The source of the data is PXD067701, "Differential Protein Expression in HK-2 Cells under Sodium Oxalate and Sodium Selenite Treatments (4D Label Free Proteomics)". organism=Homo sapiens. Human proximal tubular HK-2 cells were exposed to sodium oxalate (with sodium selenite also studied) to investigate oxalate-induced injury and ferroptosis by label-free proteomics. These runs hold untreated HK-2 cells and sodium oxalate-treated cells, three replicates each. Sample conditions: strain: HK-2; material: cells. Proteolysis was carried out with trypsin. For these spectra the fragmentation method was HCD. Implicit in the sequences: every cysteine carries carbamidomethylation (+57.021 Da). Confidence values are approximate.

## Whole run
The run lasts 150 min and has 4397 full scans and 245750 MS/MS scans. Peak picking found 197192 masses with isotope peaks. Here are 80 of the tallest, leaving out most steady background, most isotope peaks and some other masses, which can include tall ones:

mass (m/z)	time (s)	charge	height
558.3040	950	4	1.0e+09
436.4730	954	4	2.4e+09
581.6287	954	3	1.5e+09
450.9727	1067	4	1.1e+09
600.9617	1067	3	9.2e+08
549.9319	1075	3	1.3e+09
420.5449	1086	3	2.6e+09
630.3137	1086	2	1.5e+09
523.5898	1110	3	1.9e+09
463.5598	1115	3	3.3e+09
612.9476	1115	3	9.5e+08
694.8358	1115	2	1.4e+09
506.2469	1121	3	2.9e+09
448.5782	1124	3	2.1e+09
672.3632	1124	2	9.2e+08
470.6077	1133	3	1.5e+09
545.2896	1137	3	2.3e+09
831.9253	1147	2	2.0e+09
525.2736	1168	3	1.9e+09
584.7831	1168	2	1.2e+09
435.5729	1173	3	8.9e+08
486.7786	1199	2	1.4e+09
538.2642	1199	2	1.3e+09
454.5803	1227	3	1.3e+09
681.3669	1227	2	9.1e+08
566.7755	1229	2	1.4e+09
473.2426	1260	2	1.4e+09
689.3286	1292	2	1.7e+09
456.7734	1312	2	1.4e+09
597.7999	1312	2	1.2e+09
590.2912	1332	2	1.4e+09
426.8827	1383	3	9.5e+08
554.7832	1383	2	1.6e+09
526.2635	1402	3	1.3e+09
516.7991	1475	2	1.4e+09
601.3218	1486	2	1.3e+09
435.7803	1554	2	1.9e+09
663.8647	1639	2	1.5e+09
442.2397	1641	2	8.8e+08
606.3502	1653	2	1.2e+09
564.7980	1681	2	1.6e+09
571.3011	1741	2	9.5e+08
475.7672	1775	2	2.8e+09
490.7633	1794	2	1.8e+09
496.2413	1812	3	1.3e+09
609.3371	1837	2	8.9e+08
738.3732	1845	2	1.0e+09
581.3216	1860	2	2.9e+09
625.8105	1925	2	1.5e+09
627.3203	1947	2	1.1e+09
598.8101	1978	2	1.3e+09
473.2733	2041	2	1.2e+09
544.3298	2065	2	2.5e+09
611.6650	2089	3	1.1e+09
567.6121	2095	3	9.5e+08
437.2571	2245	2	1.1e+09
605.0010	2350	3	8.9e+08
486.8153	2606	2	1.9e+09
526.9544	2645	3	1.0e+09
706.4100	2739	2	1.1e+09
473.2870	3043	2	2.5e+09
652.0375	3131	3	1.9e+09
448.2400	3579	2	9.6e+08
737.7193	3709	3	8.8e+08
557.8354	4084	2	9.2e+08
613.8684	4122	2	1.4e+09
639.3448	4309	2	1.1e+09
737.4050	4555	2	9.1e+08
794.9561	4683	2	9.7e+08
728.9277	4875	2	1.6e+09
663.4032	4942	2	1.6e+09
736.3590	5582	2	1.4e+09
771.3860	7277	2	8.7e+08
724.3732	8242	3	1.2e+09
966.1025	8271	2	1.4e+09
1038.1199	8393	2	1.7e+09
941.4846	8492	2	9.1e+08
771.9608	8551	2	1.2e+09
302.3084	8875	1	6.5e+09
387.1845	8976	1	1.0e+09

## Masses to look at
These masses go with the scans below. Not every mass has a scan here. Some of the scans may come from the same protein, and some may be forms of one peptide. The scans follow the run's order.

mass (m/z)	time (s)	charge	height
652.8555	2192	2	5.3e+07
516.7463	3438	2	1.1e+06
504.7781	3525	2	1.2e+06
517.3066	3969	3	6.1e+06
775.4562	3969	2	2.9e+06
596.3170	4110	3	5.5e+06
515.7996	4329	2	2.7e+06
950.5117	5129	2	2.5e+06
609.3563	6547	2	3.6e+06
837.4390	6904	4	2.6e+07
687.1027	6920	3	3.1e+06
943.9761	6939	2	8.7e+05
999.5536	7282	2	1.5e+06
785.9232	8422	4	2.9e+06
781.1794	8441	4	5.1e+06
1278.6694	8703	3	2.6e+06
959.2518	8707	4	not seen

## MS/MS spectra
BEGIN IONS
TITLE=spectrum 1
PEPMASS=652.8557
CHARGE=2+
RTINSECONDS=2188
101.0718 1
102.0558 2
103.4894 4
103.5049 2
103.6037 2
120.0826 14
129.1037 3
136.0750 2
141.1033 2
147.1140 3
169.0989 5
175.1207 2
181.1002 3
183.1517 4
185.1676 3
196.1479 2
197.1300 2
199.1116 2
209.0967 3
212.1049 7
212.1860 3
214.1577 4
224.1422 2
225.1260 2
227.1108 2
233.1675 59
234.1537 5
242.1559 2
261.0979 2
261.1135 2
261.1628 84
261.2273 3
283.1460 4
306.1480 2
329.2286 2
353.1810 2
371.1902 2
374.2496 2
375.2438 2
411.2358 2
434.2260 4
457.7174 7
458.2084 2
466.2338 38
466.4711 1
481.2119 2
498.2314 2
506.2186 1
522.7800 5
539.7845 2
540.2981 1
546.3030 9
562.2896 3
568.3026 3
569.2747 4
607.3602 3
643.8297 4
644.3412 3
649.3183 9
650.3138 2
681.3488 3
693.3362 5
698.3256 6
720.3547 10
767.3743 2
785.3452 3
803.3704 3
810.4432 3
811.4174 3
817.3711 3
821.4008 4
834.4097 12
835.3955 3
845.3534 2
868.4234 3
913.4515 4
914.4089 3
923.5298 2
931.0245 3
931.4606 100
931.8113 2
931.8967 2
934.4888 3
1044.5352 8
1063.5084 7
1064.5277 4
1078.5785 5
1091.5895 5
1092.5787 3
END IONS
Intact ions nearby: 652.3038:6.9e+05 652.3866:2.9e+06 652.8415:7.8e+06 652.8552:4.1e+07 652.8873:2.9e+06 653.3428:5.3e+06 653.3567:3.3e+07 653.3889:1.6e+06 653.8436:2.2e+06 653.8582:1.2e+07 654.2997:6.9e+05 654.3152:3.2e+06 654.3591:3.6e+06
First choice: FLIPNASQAESK 0.99
Source protein: 14-3-3 protein zeta/delta (YWHAZ, P63104)
Ion assignments: {"y(9)": 931.4606, "b(2)": 261.1628, "a(2)": 233.1675, "y(9)++": 466.2338, "F immonium": 120.0826, "y(8)": 834.4097, "y(7)": 720.3547, "y(6)": 649.3183, "y(10)": 1044.5352, "int PN": 212.1049, "y(9)-NH3++": 457.7174, "y(10)++": 522.7800, "y(9)-H2O": 913.4515, "p-H2O++": 643.8297, "int PNASQA": 569.2747, "int PNA": 283.1460, "y(4)": 434.2260, "y(1)-H2O": 129.1037, "p-NH3++": 644.3412, "y(9)-NH3": 914.4089, "y(8)-NH3": 817.3711, "b(5)-NH3": 568.3026, "y(1)": 147.1140, "y(5)": 562.2896, "E immonium": 102.0558, "b(3)": 374.2496, "Q immonium": 101.0718}

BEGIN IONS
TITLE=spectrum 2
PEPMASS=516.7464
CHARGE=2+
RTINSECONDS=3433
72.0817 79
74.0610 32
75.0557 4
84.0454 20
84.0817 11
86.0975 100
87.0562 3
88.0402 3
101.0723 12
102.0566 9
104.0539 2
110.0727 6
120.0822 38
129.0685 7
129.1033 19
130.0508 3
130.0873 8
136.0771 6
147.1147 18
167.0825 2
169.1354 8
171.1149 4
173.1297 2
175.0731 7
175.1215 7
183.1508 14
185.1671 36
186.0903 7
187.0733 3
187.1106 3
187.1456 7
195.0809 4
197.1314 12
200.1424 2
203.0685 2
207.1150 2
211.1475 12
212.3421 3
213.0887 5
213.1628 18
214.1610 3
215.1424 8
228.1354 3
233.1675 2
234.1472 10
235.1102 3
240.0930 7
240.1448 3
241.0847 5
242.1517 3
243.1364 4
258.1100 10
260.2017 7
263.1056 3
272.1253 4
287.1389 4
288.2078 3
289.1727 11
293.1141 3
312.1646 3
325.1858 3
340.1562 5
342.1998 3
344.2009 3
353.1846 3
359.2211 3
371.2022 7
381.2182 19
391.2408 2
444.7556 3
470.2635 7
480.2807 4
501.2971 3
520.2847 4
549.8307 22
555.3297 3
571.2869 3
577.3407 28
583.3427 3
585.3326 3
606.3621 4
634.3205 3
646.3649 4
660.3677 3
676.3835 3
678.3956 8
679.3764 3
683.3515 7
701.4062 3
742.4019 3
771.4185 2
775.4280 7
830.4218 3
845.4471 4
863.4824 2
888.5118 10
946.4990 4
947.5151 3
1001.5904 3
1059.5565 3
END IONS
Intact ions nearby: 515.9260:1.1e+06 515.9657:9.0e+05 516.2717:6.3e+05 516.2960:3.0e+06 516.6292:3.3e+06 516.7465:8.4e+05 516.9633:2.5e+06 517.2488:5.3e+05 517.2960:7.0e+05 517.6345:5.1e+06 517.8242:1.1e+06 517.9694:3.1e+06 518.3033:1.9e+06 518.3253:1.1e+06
First choice: DSFYEMLK 0.85
Source protein: Inositol 1,4,5-trisphosphate receptor-interacting protein (ITPRIP, Q8IWB1)
Ion assignments: {"L/I immonium": 86.0975, "F immonium": 120.0822, "E-H2O immonium": 84.0454, "y(1)-H2O": 129.1033, "y(1)": 147.1147, "K-NH3 immonium": 84.0817, "E immonium": 102.0566, "y(1)-NH3": 130.0873, "y(2)": 260.2017, "a(2)": 175.0731, "y(5)": 683.3515, "Y immonium": 136.0771, "y(4)": 520.2847, "y(6)": 830.4218, "a(1)": 88.0402, "b(2)": 203.0685, "y(3)": 391.2408, "M immonium": 104.0539}

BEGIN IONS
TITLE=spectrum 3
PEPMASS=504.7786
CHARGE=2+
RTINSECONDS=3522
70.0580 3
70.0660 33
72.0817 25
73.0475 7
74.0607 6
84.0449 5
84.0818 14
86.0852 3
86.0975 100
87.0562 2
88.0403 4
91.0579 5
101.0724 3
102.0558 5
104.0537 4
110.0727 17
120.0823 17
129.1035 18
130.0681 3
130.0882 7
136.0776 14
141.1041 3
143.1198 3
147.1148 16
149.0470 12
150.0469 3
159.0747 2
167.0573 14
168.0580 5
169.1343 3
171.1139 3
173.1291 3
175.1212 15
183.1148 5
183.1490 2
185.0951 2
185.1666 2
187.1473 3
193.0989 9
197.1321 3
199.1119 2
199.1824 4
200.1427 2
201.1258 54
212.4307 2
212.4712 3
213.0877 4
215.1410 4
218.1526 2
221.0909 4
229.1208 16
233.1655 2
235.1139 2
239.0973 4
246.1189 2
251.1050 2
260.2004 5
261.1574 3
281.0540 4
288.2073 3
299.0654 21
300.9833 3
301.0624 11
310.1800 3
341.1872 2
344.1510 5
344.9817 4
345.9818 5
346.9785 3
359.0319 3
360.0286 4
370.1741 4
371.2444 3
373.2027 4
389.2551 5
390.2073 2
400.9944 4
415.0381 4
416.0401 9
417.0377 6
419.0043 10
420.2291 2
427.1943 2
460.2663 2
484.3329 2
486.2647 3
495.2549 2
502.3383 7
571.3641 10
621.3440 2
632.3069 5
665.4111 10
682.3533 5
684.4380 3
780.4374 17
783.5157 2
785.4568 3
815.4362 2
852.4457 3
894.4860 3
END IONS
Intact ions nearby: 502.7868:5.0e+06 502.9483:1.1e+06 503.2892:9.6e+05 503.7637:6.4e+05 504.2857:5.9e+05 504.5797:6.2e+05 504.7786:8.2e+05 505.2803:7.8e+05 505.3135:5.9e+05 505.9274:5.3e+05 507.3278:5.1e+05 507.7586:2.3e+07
First choice: DLDYLTIR 0.99
Source protein: 5-taurinomethyluridine-[tRNA] synthase subunit MTO1, mitochondrial (MTO1, Q9Y2Z2)
Ion assignments: {"L/I immonium": 86.0975, "a(2)": 201.1258, "y(6)": 780.4374, "b(2)": 229.1208, "y(1)": 175.1212, "Y immonium": 136.0776, "y(5)": 665.4111, "y(4)": 502.3383, "T immonium": 74.0607, "y(3)": 389.2551, "b(3)": 344.1510, "a(1)": 88.0403, "y(2)": 288.2073, "y(3)-H2O": 371.2444, "y(4)-H2O": 484.3329}

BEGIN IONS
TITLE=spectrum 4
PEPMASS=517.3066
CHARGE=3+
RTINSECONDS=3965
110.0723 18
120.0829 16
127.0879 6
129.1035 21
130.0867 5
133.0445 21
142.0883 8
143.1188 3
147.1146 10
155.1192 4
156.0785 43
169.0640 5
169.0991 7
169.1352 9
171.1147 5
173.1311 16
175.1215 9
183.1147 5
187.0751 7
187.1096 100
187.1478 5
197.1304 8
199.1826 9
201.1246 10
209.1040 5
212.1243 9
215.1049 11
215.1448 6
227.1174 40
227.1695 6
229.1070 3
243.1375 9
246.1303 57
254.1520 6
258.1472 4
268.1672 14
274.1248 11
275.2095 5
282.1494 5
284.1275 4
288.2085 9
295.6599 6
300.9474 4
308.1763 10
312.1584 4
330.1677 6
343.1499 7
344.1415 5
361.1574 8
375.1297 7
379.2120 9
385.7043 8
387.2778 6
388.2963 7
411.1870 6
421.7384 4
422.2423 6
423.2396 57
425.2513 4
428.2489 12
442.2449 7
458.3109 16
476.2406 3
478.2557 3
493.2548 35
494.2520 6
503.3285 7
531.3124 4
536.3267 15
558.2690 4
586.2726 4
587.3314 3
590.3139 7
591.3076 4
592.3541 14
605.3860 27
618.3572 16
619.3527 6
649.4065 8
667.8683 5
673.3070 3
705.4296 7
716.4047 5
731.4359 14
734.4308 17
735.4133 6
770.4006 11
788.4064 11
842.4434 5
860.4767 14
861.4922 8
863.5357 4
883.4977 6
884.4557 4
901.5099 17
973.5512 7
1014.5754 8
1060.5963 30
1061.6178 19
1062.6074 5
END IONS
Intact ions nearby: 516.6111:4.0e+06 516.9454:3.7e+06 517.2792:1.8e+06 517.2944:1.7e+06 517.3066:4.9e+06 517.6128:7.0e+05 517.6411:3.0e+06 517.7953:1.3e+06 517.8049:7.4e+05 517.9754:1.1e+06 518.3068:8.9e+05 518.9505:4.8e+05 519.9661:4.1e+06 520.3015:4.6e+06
First choice: AVHANPPTLLLPVAH 0.99
Source protein: Mannosyl-oligosaccharide glucosidase (MOGS, Q13724)
Ion assignments: {"y(4)": 423.2396, "y(1)": 156.0785, "y(2)": 227.1174, "b(5)": 493.2548, "H immonium": 110.0723, "b(9)": 901.5099, "y(5)": 536.3267, "y(14)-NH3++": 731.4359, "int PVA": 268.1672, "b(8)-H2O": 770.4006, "b(8)": 788.4064, "b(3)": 308.1763, "b(4)": 379.2120, "y(4)++": 212.1243, "b(8)-H2O++": 385.7043, "y(6)": 649.4065, "b(10)": 1014.5754, "b(9)-H2O++": 442.2449, "b(6)": 590.3139, "b(9)-H2O": 883.4977, "b(6)++": 295.6599, "y(2)-H2O": 209.1040, "b(2)": 171.1147, "b(9)-NH3": 884.4557, "y(8)": 863.5357, "a(2)": 143.1188}

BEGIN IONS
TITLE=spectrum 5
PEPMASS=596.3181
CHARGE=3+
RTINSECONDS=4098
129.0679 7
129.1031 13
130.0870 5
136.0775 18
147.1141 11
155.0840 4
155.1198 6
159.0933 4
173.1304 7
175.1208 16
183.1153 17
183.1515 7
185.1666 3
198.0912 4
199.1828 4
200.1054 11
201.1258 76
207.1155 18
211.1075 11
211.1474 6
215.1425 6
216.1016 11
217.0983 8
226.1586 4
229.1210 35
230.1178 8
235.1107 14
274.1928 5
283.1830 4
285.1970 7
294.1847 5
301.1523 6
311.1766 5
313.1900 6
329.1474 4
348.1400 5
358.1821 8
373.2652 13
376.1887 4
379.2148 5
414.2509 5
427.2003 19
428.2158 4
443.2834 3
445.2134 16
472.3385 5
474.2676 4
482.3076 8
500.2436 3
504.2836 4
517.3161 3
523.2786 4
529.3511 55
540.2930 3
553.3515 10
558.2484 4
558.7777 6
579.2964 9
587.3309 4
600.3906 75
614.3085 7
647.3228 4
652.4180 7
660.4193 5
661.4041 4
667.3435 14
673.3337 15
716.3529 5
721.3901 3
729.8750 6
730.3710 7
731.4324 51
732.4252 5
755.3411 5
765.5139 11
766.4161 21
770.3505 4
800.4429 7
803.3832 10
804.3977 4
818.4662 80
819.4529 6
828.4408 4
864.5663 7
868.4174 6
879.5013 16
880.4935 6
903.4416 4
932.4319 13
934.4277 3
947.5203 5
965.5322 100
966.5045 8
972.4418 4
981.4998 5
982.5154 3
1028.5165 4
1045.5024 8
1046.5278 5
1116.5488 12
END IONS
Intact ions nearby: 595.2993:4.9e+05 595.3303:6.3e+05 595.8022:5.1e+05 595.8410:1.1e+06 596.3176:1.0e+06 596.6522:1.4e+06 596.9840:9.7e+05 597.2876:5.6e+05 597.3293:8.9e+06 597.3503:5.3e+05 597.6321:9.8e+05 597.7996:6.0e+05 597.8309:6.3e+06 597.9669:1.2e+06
First choice: AGSLLTQALESHAEGFR 0.90
Source protein: Mannosyl-oligosaccharide glucosidase (MOGS, Q13724)
Ion assignments: {"y(1)": 175.1208, "y(12)++": 673.3337, "y(8)": 932.4319, "y(10)": 1116.5488, "b(3)": 216.1016, "y(7)": 803.3832, "y(5)": 579.2964, "y(9)": 1045.5024, "b(2)": 129.0679, "y(13)++ isotope": 730.3710, "y(13)++": 729.8750, "y(10)++": 558.7777, "y(6)": 716.3529, "y(3)": 379.2148, "b(4)-H2O": 311.1766, "b(3)-H2O": 198.0912}

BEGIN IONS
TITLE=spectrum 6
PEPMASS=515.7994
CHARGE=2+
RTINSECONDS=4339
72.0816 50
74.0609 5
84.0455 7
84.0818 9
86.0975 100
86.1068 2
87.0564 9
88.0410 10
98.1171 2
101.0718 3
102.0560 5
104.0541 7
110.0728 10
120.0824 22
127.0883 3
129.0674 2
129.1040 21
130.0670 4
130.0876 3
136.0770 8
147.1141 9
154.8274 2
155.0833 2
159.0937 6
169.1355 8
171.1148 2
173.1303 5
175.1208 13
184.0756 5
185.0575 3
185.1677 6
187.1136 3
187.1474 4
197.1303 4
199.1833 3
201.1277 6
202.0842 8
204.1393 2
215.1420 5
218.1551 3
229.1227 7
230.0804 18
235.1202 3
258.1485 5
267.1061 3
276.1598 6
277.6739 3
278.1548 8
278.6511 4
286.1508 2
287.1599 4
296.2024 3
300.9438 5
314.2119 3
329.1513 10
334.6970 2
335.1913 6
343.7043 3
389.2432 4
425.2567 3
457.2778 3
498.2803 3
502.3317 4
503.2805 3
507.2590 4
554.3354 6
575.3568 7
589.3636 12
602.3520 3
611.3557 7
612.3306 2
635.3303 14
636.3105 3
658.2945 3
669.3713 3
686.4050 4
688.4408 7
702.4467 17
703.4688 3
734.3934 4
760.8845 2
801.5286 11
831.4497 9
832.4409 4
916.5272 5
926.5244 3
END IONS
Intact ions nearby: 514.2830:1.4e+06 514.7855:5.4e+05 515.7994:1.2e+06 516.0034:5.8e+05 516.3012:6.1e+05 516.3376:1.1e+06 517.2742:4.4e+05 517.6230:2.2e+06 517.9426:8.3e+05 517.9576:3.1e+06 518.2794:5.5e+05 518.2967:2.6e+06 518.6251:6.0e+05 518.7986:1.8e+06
First choice: NDVLSLLEK 0.99
Source protein: 14-3-3 protein zeta/delta (YWHAZ, P63104)
Ion assignments: {"L/I immonium": 86.0975, "V immonium": 72.0816, "y(1)-H2O": 129.1040, "b(2)": 230.0804, "y(6)": 702.4467, "y(5)": 589.3636, "y(7)": 801.5286, "D immonium": 88.0410, "b(3)": 329.1513, "K-NH3 immonium": 84.0818, "y(1)": 147.1141, "a(1)": 87.0564, "a(2)": 202.0842, "E-H2O immonium": 84.0455, "int LS": 201.1277, "y(2)": 276.1598, "int LS-CO": 173.1303, "y(2)-H2O": 258.1485, "E immonium": 102.0560, "y(8)": 916.5272, "y(3)": 389.2432, "y(4)": 502.3317, "y(1)-NH3": 130.0876, "int LSL": 314.2119, "int LSL-H2O": 296.2024}

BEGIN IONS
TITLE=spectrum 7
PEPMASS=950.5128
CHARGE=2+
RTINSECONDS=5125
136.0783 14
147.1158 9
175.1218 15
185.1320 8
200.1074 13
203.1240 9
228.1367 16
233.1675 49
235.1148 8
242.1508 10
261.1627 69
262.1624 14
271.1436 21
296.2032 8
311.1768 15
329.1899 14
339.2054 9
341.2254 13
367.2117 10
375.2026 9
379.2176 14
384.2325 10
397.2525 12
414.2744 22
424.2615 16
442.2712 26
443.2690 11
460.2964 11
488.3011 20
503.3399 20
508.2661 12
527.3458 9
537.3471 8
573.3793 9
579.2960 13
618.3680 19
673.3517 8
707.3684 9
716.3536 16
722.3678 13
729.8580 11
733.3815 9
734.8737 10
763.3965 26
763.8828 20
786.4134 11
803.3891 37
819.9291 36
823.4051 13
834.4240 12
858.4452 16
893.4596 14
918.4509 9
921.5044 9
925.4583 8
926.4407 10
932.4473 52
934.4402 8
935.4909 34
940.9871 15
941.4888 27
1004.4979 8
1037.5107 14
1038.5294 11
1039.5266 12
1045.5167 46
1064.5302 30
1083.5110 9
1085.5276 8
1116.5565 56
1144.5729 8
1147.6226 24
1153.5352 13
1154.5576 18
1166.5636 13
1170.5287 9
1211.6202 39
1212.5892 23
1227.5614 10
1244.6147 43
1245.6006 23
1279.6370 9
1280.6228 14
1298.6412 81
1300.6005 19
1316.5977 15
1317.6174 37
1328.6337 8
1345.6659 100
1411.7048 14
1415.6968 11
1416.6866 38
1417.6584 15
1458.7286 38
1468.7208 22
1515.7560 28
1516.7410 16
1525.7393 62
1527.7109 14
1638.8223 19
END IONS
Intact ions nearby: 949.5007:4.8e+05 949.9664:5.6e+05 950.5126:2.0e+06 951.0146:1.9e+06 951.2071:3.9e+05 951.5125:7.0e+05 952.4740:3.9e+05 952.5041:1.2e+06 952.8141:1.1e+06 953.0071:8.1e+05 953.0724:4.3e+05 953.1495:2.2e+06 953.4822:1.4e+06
Relative to scan 5, this peptide measures about 113.08 Da heavier. Recurring here: that scan's y(1), y(3), y(5), y(6), y(7), y(8), y(9) and y(10). Moved by the same mass, divided by the ion's charge: that scan's b(2) to 242.1508 (b(3) here), y(13)++ to 786.4134 (y(14)++ here).
First choice: LAGSLLTQALESHAEGFR 0.99
Source protein: Mannosyl-oligosaccharide glucosidase (MOGS, Q13724)
Ion assignments: {"y(12)": 1345.6659, "y(10)": 1116.5565, "y(8)": 932.4473, "y(9)": 1045.5167, "y(11)": 1244.6147, "y(13)": 1458.7286, "y(7)": 803.3891, "p-H2O++": 941.4888, "b(5)": 442.2712, "a(5)": 414.2744, "y(6)": 716.3536, "y(16)++": 858.4452, "b(5)-H2O": 424.2615, "y(1)": 175.1218, "b(4)-H2O": 311.1768, "y(3)": 379.2176, "b(4)": 329.1899, "y(5)": 579.2960, "y(14)++": 786.4134, "b(3)": 242.1508, "b(2)": 185.1320, "y(12)-NH3": 1328.6337, "b(6)-H2O": 537.3471}

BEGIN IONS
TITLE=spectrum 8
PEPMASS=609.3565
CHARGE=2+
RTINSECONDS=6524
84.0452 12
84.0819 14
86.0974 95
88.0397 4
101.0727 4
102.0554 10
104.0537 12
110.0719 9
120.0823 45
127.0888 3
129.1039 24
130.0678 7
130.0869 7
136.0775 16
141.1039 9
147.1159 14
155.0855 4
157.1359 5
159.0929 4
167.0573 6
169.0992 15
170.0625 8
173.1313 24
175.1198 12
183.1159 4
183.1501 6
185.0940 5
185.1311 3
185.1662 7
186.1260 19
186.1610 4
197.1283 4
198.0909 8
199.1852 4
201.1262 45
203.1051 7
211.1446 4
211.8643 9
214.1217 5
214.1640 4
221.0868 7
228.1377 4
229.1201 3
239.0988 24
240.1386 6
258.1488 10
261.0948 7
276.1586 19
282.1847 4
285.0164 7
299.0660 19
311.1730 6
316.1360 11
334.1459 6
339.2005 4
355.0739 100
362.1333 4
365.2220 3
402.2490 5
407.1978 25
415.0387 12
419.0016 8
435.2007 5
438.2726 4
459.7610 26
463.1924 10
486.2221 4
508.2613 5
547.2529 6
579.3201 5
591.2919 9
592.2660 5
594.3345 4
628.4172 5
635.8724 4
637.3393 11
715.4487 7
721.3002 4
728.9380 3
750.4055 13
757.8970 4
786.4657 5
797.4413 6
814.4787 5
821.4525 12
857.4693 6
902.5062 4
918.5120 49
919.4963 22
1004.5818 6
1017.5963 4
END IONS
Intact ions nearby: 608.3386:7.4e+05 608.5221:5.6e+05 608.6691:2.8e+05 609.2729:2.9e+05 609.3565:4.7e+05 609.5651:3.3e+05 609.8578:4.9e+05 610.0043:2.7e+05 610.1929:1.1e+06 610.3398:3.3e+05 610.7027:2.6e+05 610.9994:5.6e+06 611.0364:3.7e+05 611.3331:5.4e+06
First choice: SLVPALTDFVR 0.99
Source protein: Protein CutA (CUTA, O60888)
Ion assignments: {"L/I immonium": 86.0974, "y(8)": 918.5120, "F immonium": 120.0823, "b(2)": 201.1262, "y(8)++": 459.7610, "a(2)": 173.1313, "y(6)": 750.4055, "y(1)": 175.1198, "y(7)": 821.4525, "y(5)": 637.3393, "b(8)": 797.4413, "D immonium": 88.0397, "b(2)-H2O": 183.1159, "b(3)-H2O": 282.1847, "y(9)": 1017.5963}

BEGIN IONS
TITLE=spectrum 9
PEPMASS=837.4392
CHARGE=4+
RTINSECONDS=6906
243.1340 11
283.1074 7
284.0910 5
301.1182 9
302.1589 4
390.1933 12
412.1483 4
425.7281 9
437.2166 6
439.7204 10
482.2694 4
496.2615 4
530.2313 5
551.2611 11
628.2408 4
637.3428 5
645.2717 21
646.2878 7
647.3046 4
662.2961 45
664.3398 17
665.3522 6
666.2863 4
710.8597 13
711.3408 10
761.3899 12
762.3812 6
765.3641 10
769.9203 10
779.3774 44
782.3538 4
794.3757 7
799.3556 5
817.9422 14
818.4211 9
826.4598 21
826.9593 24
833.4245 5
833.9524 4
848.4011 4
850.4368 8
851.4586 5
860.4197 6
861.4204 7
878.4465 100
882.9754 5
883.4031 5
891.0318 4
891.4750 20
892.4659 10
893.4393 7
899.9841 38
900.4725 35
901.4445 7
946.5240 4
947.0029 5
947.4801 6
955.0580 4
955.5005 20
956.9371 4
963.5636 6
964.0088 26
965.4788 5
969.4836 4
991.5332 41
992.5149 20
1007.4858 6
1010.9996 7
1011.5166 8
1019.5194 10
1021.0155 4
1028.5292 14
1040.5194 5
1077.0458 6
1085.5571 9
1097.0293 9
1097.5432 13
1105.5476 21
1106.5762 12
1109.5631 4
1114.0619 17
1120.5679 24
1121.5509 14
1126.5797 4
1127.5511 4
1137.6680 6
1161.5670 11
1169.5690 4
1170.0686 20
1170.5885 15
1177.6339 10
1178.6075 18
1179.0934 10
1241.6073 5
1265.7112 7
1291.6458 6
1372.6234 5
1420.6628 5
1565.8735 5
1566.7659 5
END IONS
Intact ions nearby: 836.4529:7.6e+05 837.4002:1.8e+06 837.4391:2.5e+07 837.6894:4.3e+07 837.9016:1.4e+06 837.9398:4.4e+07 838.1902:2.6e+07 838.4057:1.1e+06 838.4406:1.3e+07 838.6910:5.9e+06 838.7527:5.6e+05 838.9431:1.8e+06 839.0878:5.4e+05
First choice: unidentified

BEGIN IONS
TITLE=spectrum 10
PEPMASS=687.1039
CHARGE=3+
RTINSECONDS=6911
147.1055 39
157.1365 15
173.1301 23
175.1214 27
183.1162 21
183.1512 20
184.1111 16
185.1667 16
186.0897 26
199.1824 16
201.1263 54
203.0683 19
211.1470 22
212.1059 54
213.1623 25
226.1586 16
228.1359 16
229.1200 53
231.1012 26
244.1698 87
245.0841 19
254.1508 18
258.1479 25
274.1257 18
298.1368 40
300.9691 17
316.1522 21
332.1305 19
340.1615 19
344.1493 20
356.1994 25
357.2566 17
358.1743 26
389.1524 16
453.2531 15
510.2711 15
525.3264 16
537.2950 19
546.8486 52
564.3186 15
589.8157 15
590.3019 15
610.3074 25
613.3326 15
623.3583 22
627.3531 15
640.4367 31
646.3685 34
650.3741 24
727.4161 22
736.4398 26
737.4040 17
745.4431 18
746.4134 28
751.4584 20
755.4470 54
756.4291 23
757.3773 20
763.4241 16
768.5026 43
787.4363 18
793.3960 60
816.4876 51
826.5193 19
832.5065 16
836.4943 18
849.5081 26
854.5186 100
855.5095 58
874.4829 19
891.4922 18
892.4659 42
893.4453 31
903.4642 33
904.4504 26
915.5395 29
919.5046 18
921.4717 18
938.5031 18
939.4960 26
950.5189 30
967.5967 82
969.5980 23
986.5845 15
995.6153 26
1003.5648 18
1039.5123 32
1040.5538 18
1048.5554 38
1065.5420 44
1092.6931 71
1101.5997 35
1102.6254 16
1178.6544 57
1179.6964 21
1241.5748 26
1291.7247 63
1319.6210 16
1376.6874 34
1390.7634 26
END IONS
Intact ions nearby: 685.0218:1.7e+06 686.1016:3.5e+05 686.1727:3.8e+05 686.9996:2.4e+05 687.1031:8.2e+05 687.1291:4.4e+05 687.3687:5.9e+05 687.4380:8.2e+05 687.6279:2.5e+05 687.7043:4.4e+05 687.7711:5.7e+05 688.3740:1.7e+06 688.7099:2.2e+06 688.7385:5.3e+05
First choice: no confident match

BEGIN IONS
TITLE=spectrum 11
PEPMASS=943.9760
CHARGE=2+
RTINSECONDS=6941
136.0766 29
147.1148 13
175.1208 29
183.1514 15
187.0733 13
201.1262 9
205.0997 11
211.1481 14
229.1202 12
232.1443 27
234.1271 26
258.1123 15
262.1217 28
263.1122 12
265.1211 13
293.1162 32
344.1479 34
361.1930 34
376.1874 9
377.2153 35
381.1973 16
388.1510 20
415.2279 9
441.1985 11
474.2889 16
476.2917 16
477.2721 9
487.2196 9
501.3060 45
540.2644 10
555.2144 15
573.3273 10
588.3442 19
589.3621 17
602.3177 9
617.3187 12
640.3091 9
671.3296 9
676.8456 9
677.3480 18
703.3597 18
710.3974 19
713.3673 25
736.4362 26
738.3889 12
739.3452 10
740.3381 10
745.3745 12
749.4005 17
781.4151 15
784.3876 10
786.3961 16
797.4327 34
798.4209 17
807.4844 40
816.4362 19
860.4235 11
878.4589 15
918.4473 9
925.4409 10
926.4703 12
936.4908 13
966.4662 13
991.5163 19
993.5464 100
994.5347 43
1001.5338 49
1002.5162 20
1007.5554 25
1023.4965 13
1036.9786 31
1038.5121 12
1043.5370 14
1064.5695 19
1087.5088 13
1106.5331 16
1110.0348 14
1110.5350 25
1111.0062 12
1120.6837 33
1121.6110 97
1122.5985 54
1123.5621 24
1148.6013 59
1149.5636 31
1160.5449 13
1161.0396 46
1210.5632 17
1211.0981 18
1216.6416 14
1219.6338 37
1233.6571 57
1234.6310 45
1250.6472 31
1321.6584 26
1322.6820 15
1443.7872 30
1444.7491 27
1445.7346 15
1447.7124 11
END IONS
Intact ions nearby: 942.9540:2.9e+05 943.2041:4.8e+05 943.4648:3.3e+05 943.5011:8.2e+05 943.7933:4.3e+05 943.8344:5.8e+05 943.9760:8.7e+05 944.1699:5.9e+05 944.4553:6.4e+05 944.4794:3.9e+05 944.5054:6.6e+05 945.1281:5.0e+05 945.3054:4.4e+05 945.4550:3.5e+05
First choice: YEFDLAFGQLDSPGSLK 0.99
Source protein: Inositol 1,4,5-trisphosphate receptor-interacting protein (ITPRIP, Q8IWB1)
Ion assignments: {"y(11)": 1148.6013, "y(10)": 1001.5338, "y(5)": 501.3060, "y(12)": 1219.6338, "b(2)": 293.1162, "Y immonium": 136.0766, "y(8)": 816.4362, "y(6)": 588.3442, "y(7)": 703.3597, "y(8)-H2O": 798.4209, "b(4)": 555.2144, "y(1)": 147.1148, "a(2)": 265.1211, "b(6)": 739.3452}

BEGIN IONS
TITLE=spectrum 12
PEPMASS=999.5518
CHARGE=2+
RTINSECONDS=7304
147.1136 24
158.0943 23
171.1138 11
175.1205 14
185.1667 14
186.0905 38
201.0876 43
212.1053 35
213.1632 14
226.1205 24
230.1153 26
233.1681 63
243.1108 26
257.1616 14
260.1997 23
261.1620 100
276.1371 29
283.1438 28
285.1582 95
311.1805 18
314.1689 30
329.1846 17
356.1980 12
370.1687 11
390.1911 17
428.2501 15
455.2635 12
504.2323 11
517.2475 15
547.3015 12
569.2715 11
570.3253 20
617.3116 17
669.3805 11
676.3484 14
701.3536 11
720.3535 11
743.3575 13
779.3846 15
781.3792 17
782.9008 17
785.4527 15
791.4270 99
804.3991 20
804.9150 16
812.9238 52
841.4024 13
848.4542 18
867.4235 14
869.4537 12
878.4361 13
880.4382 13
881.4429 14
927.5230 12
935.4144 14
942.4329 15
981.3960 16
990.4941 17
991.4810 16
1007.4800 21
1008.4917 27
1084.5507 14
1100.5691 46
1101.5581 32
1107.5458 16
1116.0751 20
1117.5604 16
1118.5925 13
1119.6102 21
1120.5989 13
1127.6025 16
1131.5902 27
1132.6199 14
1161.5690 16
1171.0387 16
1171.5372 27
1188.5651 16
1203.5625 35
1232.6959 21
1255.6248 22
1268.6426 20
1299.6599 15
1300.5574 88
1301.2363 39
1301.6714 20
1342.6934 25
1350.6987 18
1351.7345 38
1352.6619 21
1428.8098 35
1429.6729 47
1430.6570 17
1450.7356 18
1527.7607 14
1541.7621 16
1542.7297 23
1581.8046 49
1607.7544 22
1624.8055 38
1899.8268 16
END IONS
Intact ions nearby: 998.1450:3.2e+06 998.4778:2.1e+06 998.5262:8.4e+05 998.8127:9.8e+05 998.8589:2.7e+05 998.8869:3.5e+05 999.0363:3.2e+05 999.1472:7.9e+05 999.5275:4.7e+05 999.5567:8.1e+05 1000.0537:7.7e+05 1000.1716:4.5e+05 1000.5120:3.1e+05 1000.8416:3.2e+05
Compared with scan 1, this peptide measures about 693.39 Da heavier. The peaks in common include that scan's b(2) and y(1). Moved by the same mass, divided by the ion's charge: that scan's y(4) to 1127.6025 (y(9) here), y(6) to 1342.6934 (y(11) here), y(9)++ to 812.9238 (y(14)++ here).
First choice: FLIPNASQAESK[+43.0058]VFYLK 0.85
Source protein: 14-3-3 protein zeta/delta (YWHAZ, P63104)
Ion assignments: {"b(2)": 261.1620, "a(2)": 233.1681, "y(14)++": 812.9238, "y(14)": 1624.8055, "y(11)": 1342.6934, "y(1)": 147.1136, "y(2)": 260.1997, "y(4)": 570.3253, "y(14)-NH3++": 804.3991, "y(9)": 1127.6025, "y(13)": 1527.7607, "y(7)": 927.5230, "y(15)++": 869.4537, "y(5)": 669.3805}

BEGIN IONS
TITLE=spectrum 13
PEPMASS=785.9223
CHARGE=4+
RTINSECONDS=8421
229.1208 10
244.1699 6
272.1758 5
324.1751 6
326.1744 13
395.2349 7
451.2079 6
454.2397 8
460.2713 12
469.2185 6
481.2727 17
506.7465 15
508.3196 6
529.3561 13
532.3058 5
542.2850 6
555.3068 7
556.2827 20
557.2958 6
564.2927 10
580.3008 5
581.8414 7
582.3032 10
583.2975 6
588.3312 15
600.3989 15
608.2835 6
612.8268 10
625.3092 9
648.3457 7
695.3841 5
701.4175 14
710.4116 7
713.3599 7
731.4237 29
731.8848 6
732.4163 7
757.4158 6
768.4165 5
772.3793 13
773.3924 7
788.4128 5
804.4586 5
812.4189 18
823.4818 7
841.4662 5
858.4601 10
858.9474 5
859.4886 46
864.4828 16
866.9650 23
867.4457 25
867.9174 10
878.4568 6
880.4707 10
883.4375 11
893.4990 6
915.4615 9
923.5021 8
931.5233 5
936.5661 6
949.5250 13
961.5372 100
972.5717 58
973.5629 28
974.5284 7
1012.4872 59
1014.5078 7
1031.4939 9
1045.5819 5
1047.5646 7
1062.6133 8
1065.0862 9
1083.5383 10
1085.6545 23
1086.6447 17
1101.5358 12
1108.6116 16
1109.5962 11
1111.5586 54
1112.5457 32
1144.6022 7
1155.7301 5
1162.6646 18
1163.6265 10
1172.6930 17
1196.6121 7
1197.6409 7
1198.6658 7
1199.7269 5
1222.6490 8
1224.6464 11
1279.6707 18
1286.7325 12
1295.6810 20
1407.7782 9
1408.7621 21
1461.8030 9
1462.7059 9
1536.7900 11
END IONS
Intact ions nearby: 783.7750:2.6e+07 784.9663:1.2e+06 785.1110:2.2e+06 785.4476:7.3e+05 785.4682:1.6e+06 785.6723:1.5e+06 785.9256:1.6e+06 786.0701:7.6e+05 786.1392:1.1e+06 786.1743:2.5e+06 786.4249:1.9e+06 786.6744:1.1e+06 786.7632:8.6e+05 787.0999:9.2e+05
First choice: SVHPYEVAEVIALPVEQGNFPYLQWVR 0.99
Source protein: Protein CutA (CUTA, O60888)
Ion assignments: {"y(7)": 961.5372, "b(9)": 1012.4872, "b(10)": 1111.5586, "y(14)++": 866.9650, "b(13)": 1408.7621, "b(12)": 1295.6810, "b(10)++": 556.2827, "y(10)": 1279.6707, "y(7)++": 481.2727, "y(6)": 864.4828, "y(8)": 1108.6116, "y(4)": 588.3312, "b(9)++": 506.7465, "y(5)": 701.4175, "int PVE": 326.1744, "y(3)": 460.2713, "y(12)": 1536.7900, "b(11)": 1224.6464, "b(8)": 883.4375, "b(11)++": 612.8268, "b(16)-H2O++": 858.4601, "y(18)++": 1065.0862, "y(15)++": 923.5021, "y(9)": 1222.6490, "b(12)++": 648.3457, "p+++": 1047.5646, "b(3)": 324.1751}

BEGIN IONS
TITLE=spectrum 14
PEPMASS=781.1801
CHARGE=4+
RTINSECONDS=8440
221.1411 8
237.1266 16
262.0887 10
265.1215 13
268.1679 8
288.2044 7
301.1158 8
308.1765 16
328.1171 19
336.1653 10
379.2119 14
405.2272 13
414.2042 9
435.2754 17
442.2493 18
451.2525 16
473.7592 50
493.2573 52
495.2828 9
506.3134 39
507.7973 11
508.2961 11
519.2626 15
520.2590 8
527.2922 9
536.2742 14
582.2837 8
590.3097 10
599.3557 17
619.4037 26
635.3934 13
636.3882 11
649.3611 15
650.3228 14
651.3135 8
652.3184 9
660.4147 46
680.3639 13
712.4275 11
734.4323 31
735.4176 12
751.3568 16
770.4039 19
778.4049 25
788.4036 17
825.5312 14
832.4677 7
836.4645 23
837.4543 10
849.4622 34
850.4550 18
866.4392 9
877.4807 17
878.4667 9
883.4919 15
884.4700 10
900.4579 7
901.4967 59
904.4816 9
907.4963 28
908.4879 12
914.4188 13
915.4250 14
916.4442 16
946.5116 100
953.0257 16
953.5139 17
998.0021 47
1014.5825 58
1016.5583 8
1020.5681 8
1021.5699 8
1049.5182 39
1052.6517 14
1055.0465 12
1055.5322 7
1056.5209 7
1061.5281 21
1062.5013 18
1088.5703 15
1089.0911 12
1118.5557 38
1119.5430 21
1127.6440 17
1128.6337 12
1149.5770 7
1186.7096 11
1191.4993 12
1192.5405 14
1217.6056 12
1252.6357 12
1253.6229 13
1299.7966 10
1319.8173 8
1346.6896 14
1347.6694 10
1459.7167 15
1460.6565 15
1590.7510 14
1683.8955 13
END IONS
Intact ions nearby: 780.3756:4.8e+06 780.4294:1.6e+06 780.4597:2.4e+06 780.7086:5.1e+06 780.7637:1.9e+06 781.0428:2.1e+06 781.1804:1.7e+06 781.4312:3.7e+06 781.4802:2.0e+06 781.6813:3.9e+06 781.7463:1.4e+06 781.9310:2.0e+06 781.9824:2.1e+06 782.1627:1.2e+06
Against scan 4, this peptide measures about 1571.79 Da heavier. Recurring here: that scan's b(3), b(4), b(5), b(6), b(8), b(9) and b(10). Moved by the same mass, divided by the ion's charge: scan 4's y(4)++ to 998.0021 (y(18)++ here).
First choice: AVHANPPTLLLPVAHMLEVGDPDDLAFLR 0.99
Source protein: Mannosyl-oligosaccharide glucosidase (MOGS, Q13724)
Ion assignments: {"y(8)": 946.5116, "b(9)": 901.4967, "b(10)": 1014.5825, "b(5)": 493.2573, "y(8)++": 473.7592, "y(18)++": 998.0021, "y(4)": 506.3134, "y(10)": 1118.5557, "y(7)": 849.4622, "y(6)": 734.4323, "y(5)": 619.4037, "y(9)": 1061.5281, "b(8)-H2O": 770.4039, "int DPD": 328.1171, "b(9)-H2O++": 442.2493, "y(3)": 435.2754, "b(8)": 788.4036, "b(11)": 1127.6440, "b(9)++": 451.2525, "b(18)++": 953.0257, "b(3)": 308.1765, "y(13)": 1459.7167, "b(21)++": 1088.5703, "b(9)-H2O": 883.4919, "y(12)": 1346.6896, "b(4)": 379.2119, "int PVAH": 405.2272, "y(11)": 1217.6056, "b(10)++ isotope": 508.2961, "b(10)++": 507.7973, "b(6)": 590.3097, "b(9)-NH3": 884.4700, "int PVA": 268.1679, "y(2)": 288.2044}

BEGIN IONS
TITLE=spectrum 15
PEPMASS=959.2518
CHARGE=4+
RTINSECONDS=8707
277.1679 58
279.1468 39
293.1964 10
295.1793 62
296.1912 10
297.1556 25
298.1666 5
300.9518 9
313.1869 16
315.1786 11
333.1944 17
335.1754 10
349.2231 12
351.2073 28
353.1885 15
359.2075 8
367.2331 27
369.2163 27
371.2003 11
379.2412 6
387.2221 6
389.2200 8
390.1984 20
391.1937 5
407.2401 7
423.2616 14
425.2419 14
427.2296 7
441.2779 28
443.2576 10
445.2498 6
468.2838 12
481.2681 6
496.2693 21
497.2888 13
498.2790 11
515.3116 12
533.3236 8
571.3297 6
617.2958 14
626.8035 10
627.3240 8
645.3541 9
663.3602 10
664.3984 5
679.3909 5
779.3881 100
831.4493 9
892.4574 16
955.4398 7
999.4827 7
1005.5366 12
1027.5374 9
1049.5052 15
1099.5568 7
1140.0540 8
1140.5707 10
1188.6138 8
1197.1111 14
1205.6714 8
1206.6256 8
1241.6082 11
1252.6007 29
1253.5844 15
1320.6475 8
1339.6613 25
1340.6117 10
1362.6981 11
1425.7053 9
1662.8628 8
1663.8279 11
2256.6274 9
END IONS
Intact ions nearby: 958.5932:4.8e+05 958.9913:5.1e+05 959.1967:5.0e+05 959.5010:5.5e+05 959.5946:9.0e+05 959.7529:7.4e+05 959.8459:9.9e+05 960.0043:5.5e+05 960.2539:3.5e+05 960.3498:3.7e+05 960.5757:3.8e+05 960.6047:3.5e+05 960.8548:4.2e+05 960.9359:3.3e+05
First choice: FGTPLFSVYDNLSPVVTTWQNFDSLLIPADHPSR 0.90
Source protein: Phenylalanine--tRNA ligase, mitochondrial (FARS2, O95363)
Ion assignments: {"y(7)": 779.3881, "int GTPL": 369.2163, "y(4)": 496.2693, "y(7)++": 390.1984, "y(8)": 892.4574, "y(18)++": 1049.5052, "y(21)++": 1197.1111, "y(9)": 1005.5366, "b(11)": 1241.6082, "b(5)-H2O": 498.2790, "b(6)": 663.3602, "b(8)-H2O": 831.4493, "b(6)-H2O": 645.3541, "y(11)": 1205.6714, "y(21)-NH3++": 1188.6138, "y(3)": 359.2075, "int PLFS": 445.2498, "y(8)+++": 298.1666}

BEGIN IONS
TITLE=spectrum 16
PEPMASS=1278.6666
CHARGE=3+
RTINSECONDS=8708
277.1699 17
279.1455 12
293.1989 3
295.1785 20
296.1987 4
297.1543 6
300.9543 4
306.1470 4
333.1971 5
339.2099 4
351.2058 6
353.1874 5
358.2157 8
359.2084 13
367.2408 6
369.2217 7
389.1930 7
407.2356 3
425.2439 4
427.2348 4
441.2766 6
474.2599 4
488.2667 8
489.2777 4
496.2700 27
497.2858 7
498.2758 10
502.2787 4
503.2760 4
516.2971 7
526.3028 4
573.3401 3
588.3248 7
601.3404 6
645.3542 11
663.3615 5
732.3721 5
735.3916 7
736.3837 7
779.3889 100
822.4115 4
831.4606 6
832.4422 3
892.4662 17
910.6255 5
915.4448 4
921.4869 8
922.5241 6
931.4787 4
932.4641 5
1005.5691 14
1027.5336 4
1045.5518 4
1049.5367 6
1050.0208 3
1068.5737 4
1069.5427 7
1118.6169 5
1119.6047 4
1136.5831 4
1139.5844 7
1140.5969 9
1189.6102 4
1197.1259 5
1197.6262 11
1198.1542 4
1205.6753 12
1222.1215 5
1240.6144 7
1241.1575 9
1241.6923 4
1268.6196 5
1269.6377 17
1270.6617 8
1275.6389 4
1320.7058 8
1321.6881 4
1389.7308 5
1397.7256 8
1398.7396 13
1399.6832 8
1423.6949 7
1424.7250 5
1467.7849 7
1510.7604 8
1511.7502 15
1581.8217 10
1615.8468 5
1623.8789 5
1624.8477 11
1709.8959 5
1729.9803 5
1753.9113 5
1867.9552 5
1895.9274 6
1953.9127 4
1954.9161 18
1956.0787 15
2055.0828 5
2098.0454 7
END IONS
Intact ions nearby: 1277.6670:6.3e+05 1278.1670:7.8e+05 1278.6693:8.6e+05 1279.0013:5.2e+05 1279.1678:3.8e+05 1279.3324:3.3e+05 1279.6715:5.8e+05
The same neutral mass as scan 15, in a different charge state and at about the same time. The peaks in common include that scan's b(6), y(3), y(4), y(7), y(8), y(11) and y(21)++.
First choice: FGTPLFSVYDNLSPVVTTWQNFDSLLIPADHPSR 0.90
Source protein: Phenylalanine--tRNA ligase, mitochondrial (FARS2, O95363)
Ion assignments: {"y(7)": 779.3889, "y(4)": 496.2700, "y(8)": 892.4662, "y(9)": 1005.5691, "y(3)": 359.2084, "y(11)": 1205.6753, "b(6)-H2O": 645.3542, "y(21)++ isotope": 1197.6262, "y(14)": 1581.8217, "b(5)-H2O": 498.2758, "int PLF": 358.2157, "y(12)": 1320.7058, "y(13)": 1467.7849, "y(20)-H2O++": 1139.5844, "y(22)++": 1240.6144, "y(18)": 2098.0454, "b(13)-H2O": 1423.6949, "b(8)-H2O": 831.4606, "y(18)++": 1049.5367, "y(16)": 1895.9274, "y(10)": 1118.6169, "y(21)++": 1197.1259, "b(7)-H2O": 732.3721, "y(15)": 1709.8959, "b(6)": 663.3615, "b(3)": 306.1470, "y(9)++": 503.2760, "int PVV": 296.1987}

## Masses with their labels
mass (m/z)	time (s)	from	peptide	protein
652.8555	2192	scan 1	FLIPNASQAESK	YWHAZ
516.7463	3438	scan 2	DSFYEMLK	ITPRIP
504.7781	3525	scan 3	DLDYLTIR	MTO1
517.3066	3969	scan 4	AVHANPPTLLLPVAH	MOGS
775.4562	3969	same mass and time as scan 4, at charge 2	AVHANPPTLLLPVAH	MOGS
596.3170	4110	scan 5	AGSLLTQALESHAEGFR	MOGS
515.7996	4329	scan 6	NDVLSLLEK	YWHAZ
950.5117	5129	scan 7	LAGSLLTQALESHAEGFR	MOGS
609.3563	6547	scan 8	SLVPALTDFVR	CUTA
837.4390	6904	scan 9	unassigned	-
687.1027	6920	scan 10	unassigned	-
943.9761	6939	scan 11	YEFDLAFGQLDSPGSLK	ITPRIP
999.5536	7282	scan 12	FLIPNASQAESK[+43.0058]VFYLK	YWHAZ
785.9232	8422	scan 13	SVHPYEVAEVIALPVEQGNFPYLQWVR	CUTA
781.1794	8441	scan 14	AVHANPPTLLLPVAHMLEVGDPDDLAFLR	MOGS
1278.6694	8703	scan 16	FGTPLFSVYDNLSPVVTTWQNFDSLLIPADHPSR	FARS2
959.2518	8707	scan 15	FGTPLFSVYDNLSPVVTTWQNFDSLLIPADHPSR	FARS2

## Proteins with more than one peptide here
- Scans 1, 6 and 12: 3 peptides of 14-3-3 protein zeta/delta (YWHAZ, P63104). These scans cover residues 95-120 of its 245 residues.
- Scans 2 and 11: 2 peptides of Inositol 1,4,5-trisphosphate receptor-interacting protein (ITPRIP, Q8IWB1). These scans cover residues 319-335 and 518-525 of its 547 residues.
- Scans 4, 5, 7 and 14: 4 peptides of Mannosyl-oligosaccharide glucosidase (MOGS, Q13724). These scans cover residues 352-369 and 507-535 of its 837 residues.
- Scans 8 and 13: 2 peptides of Protein CutA (CUTA, O60888). These scans cover residues 128-165 of its 179 residues.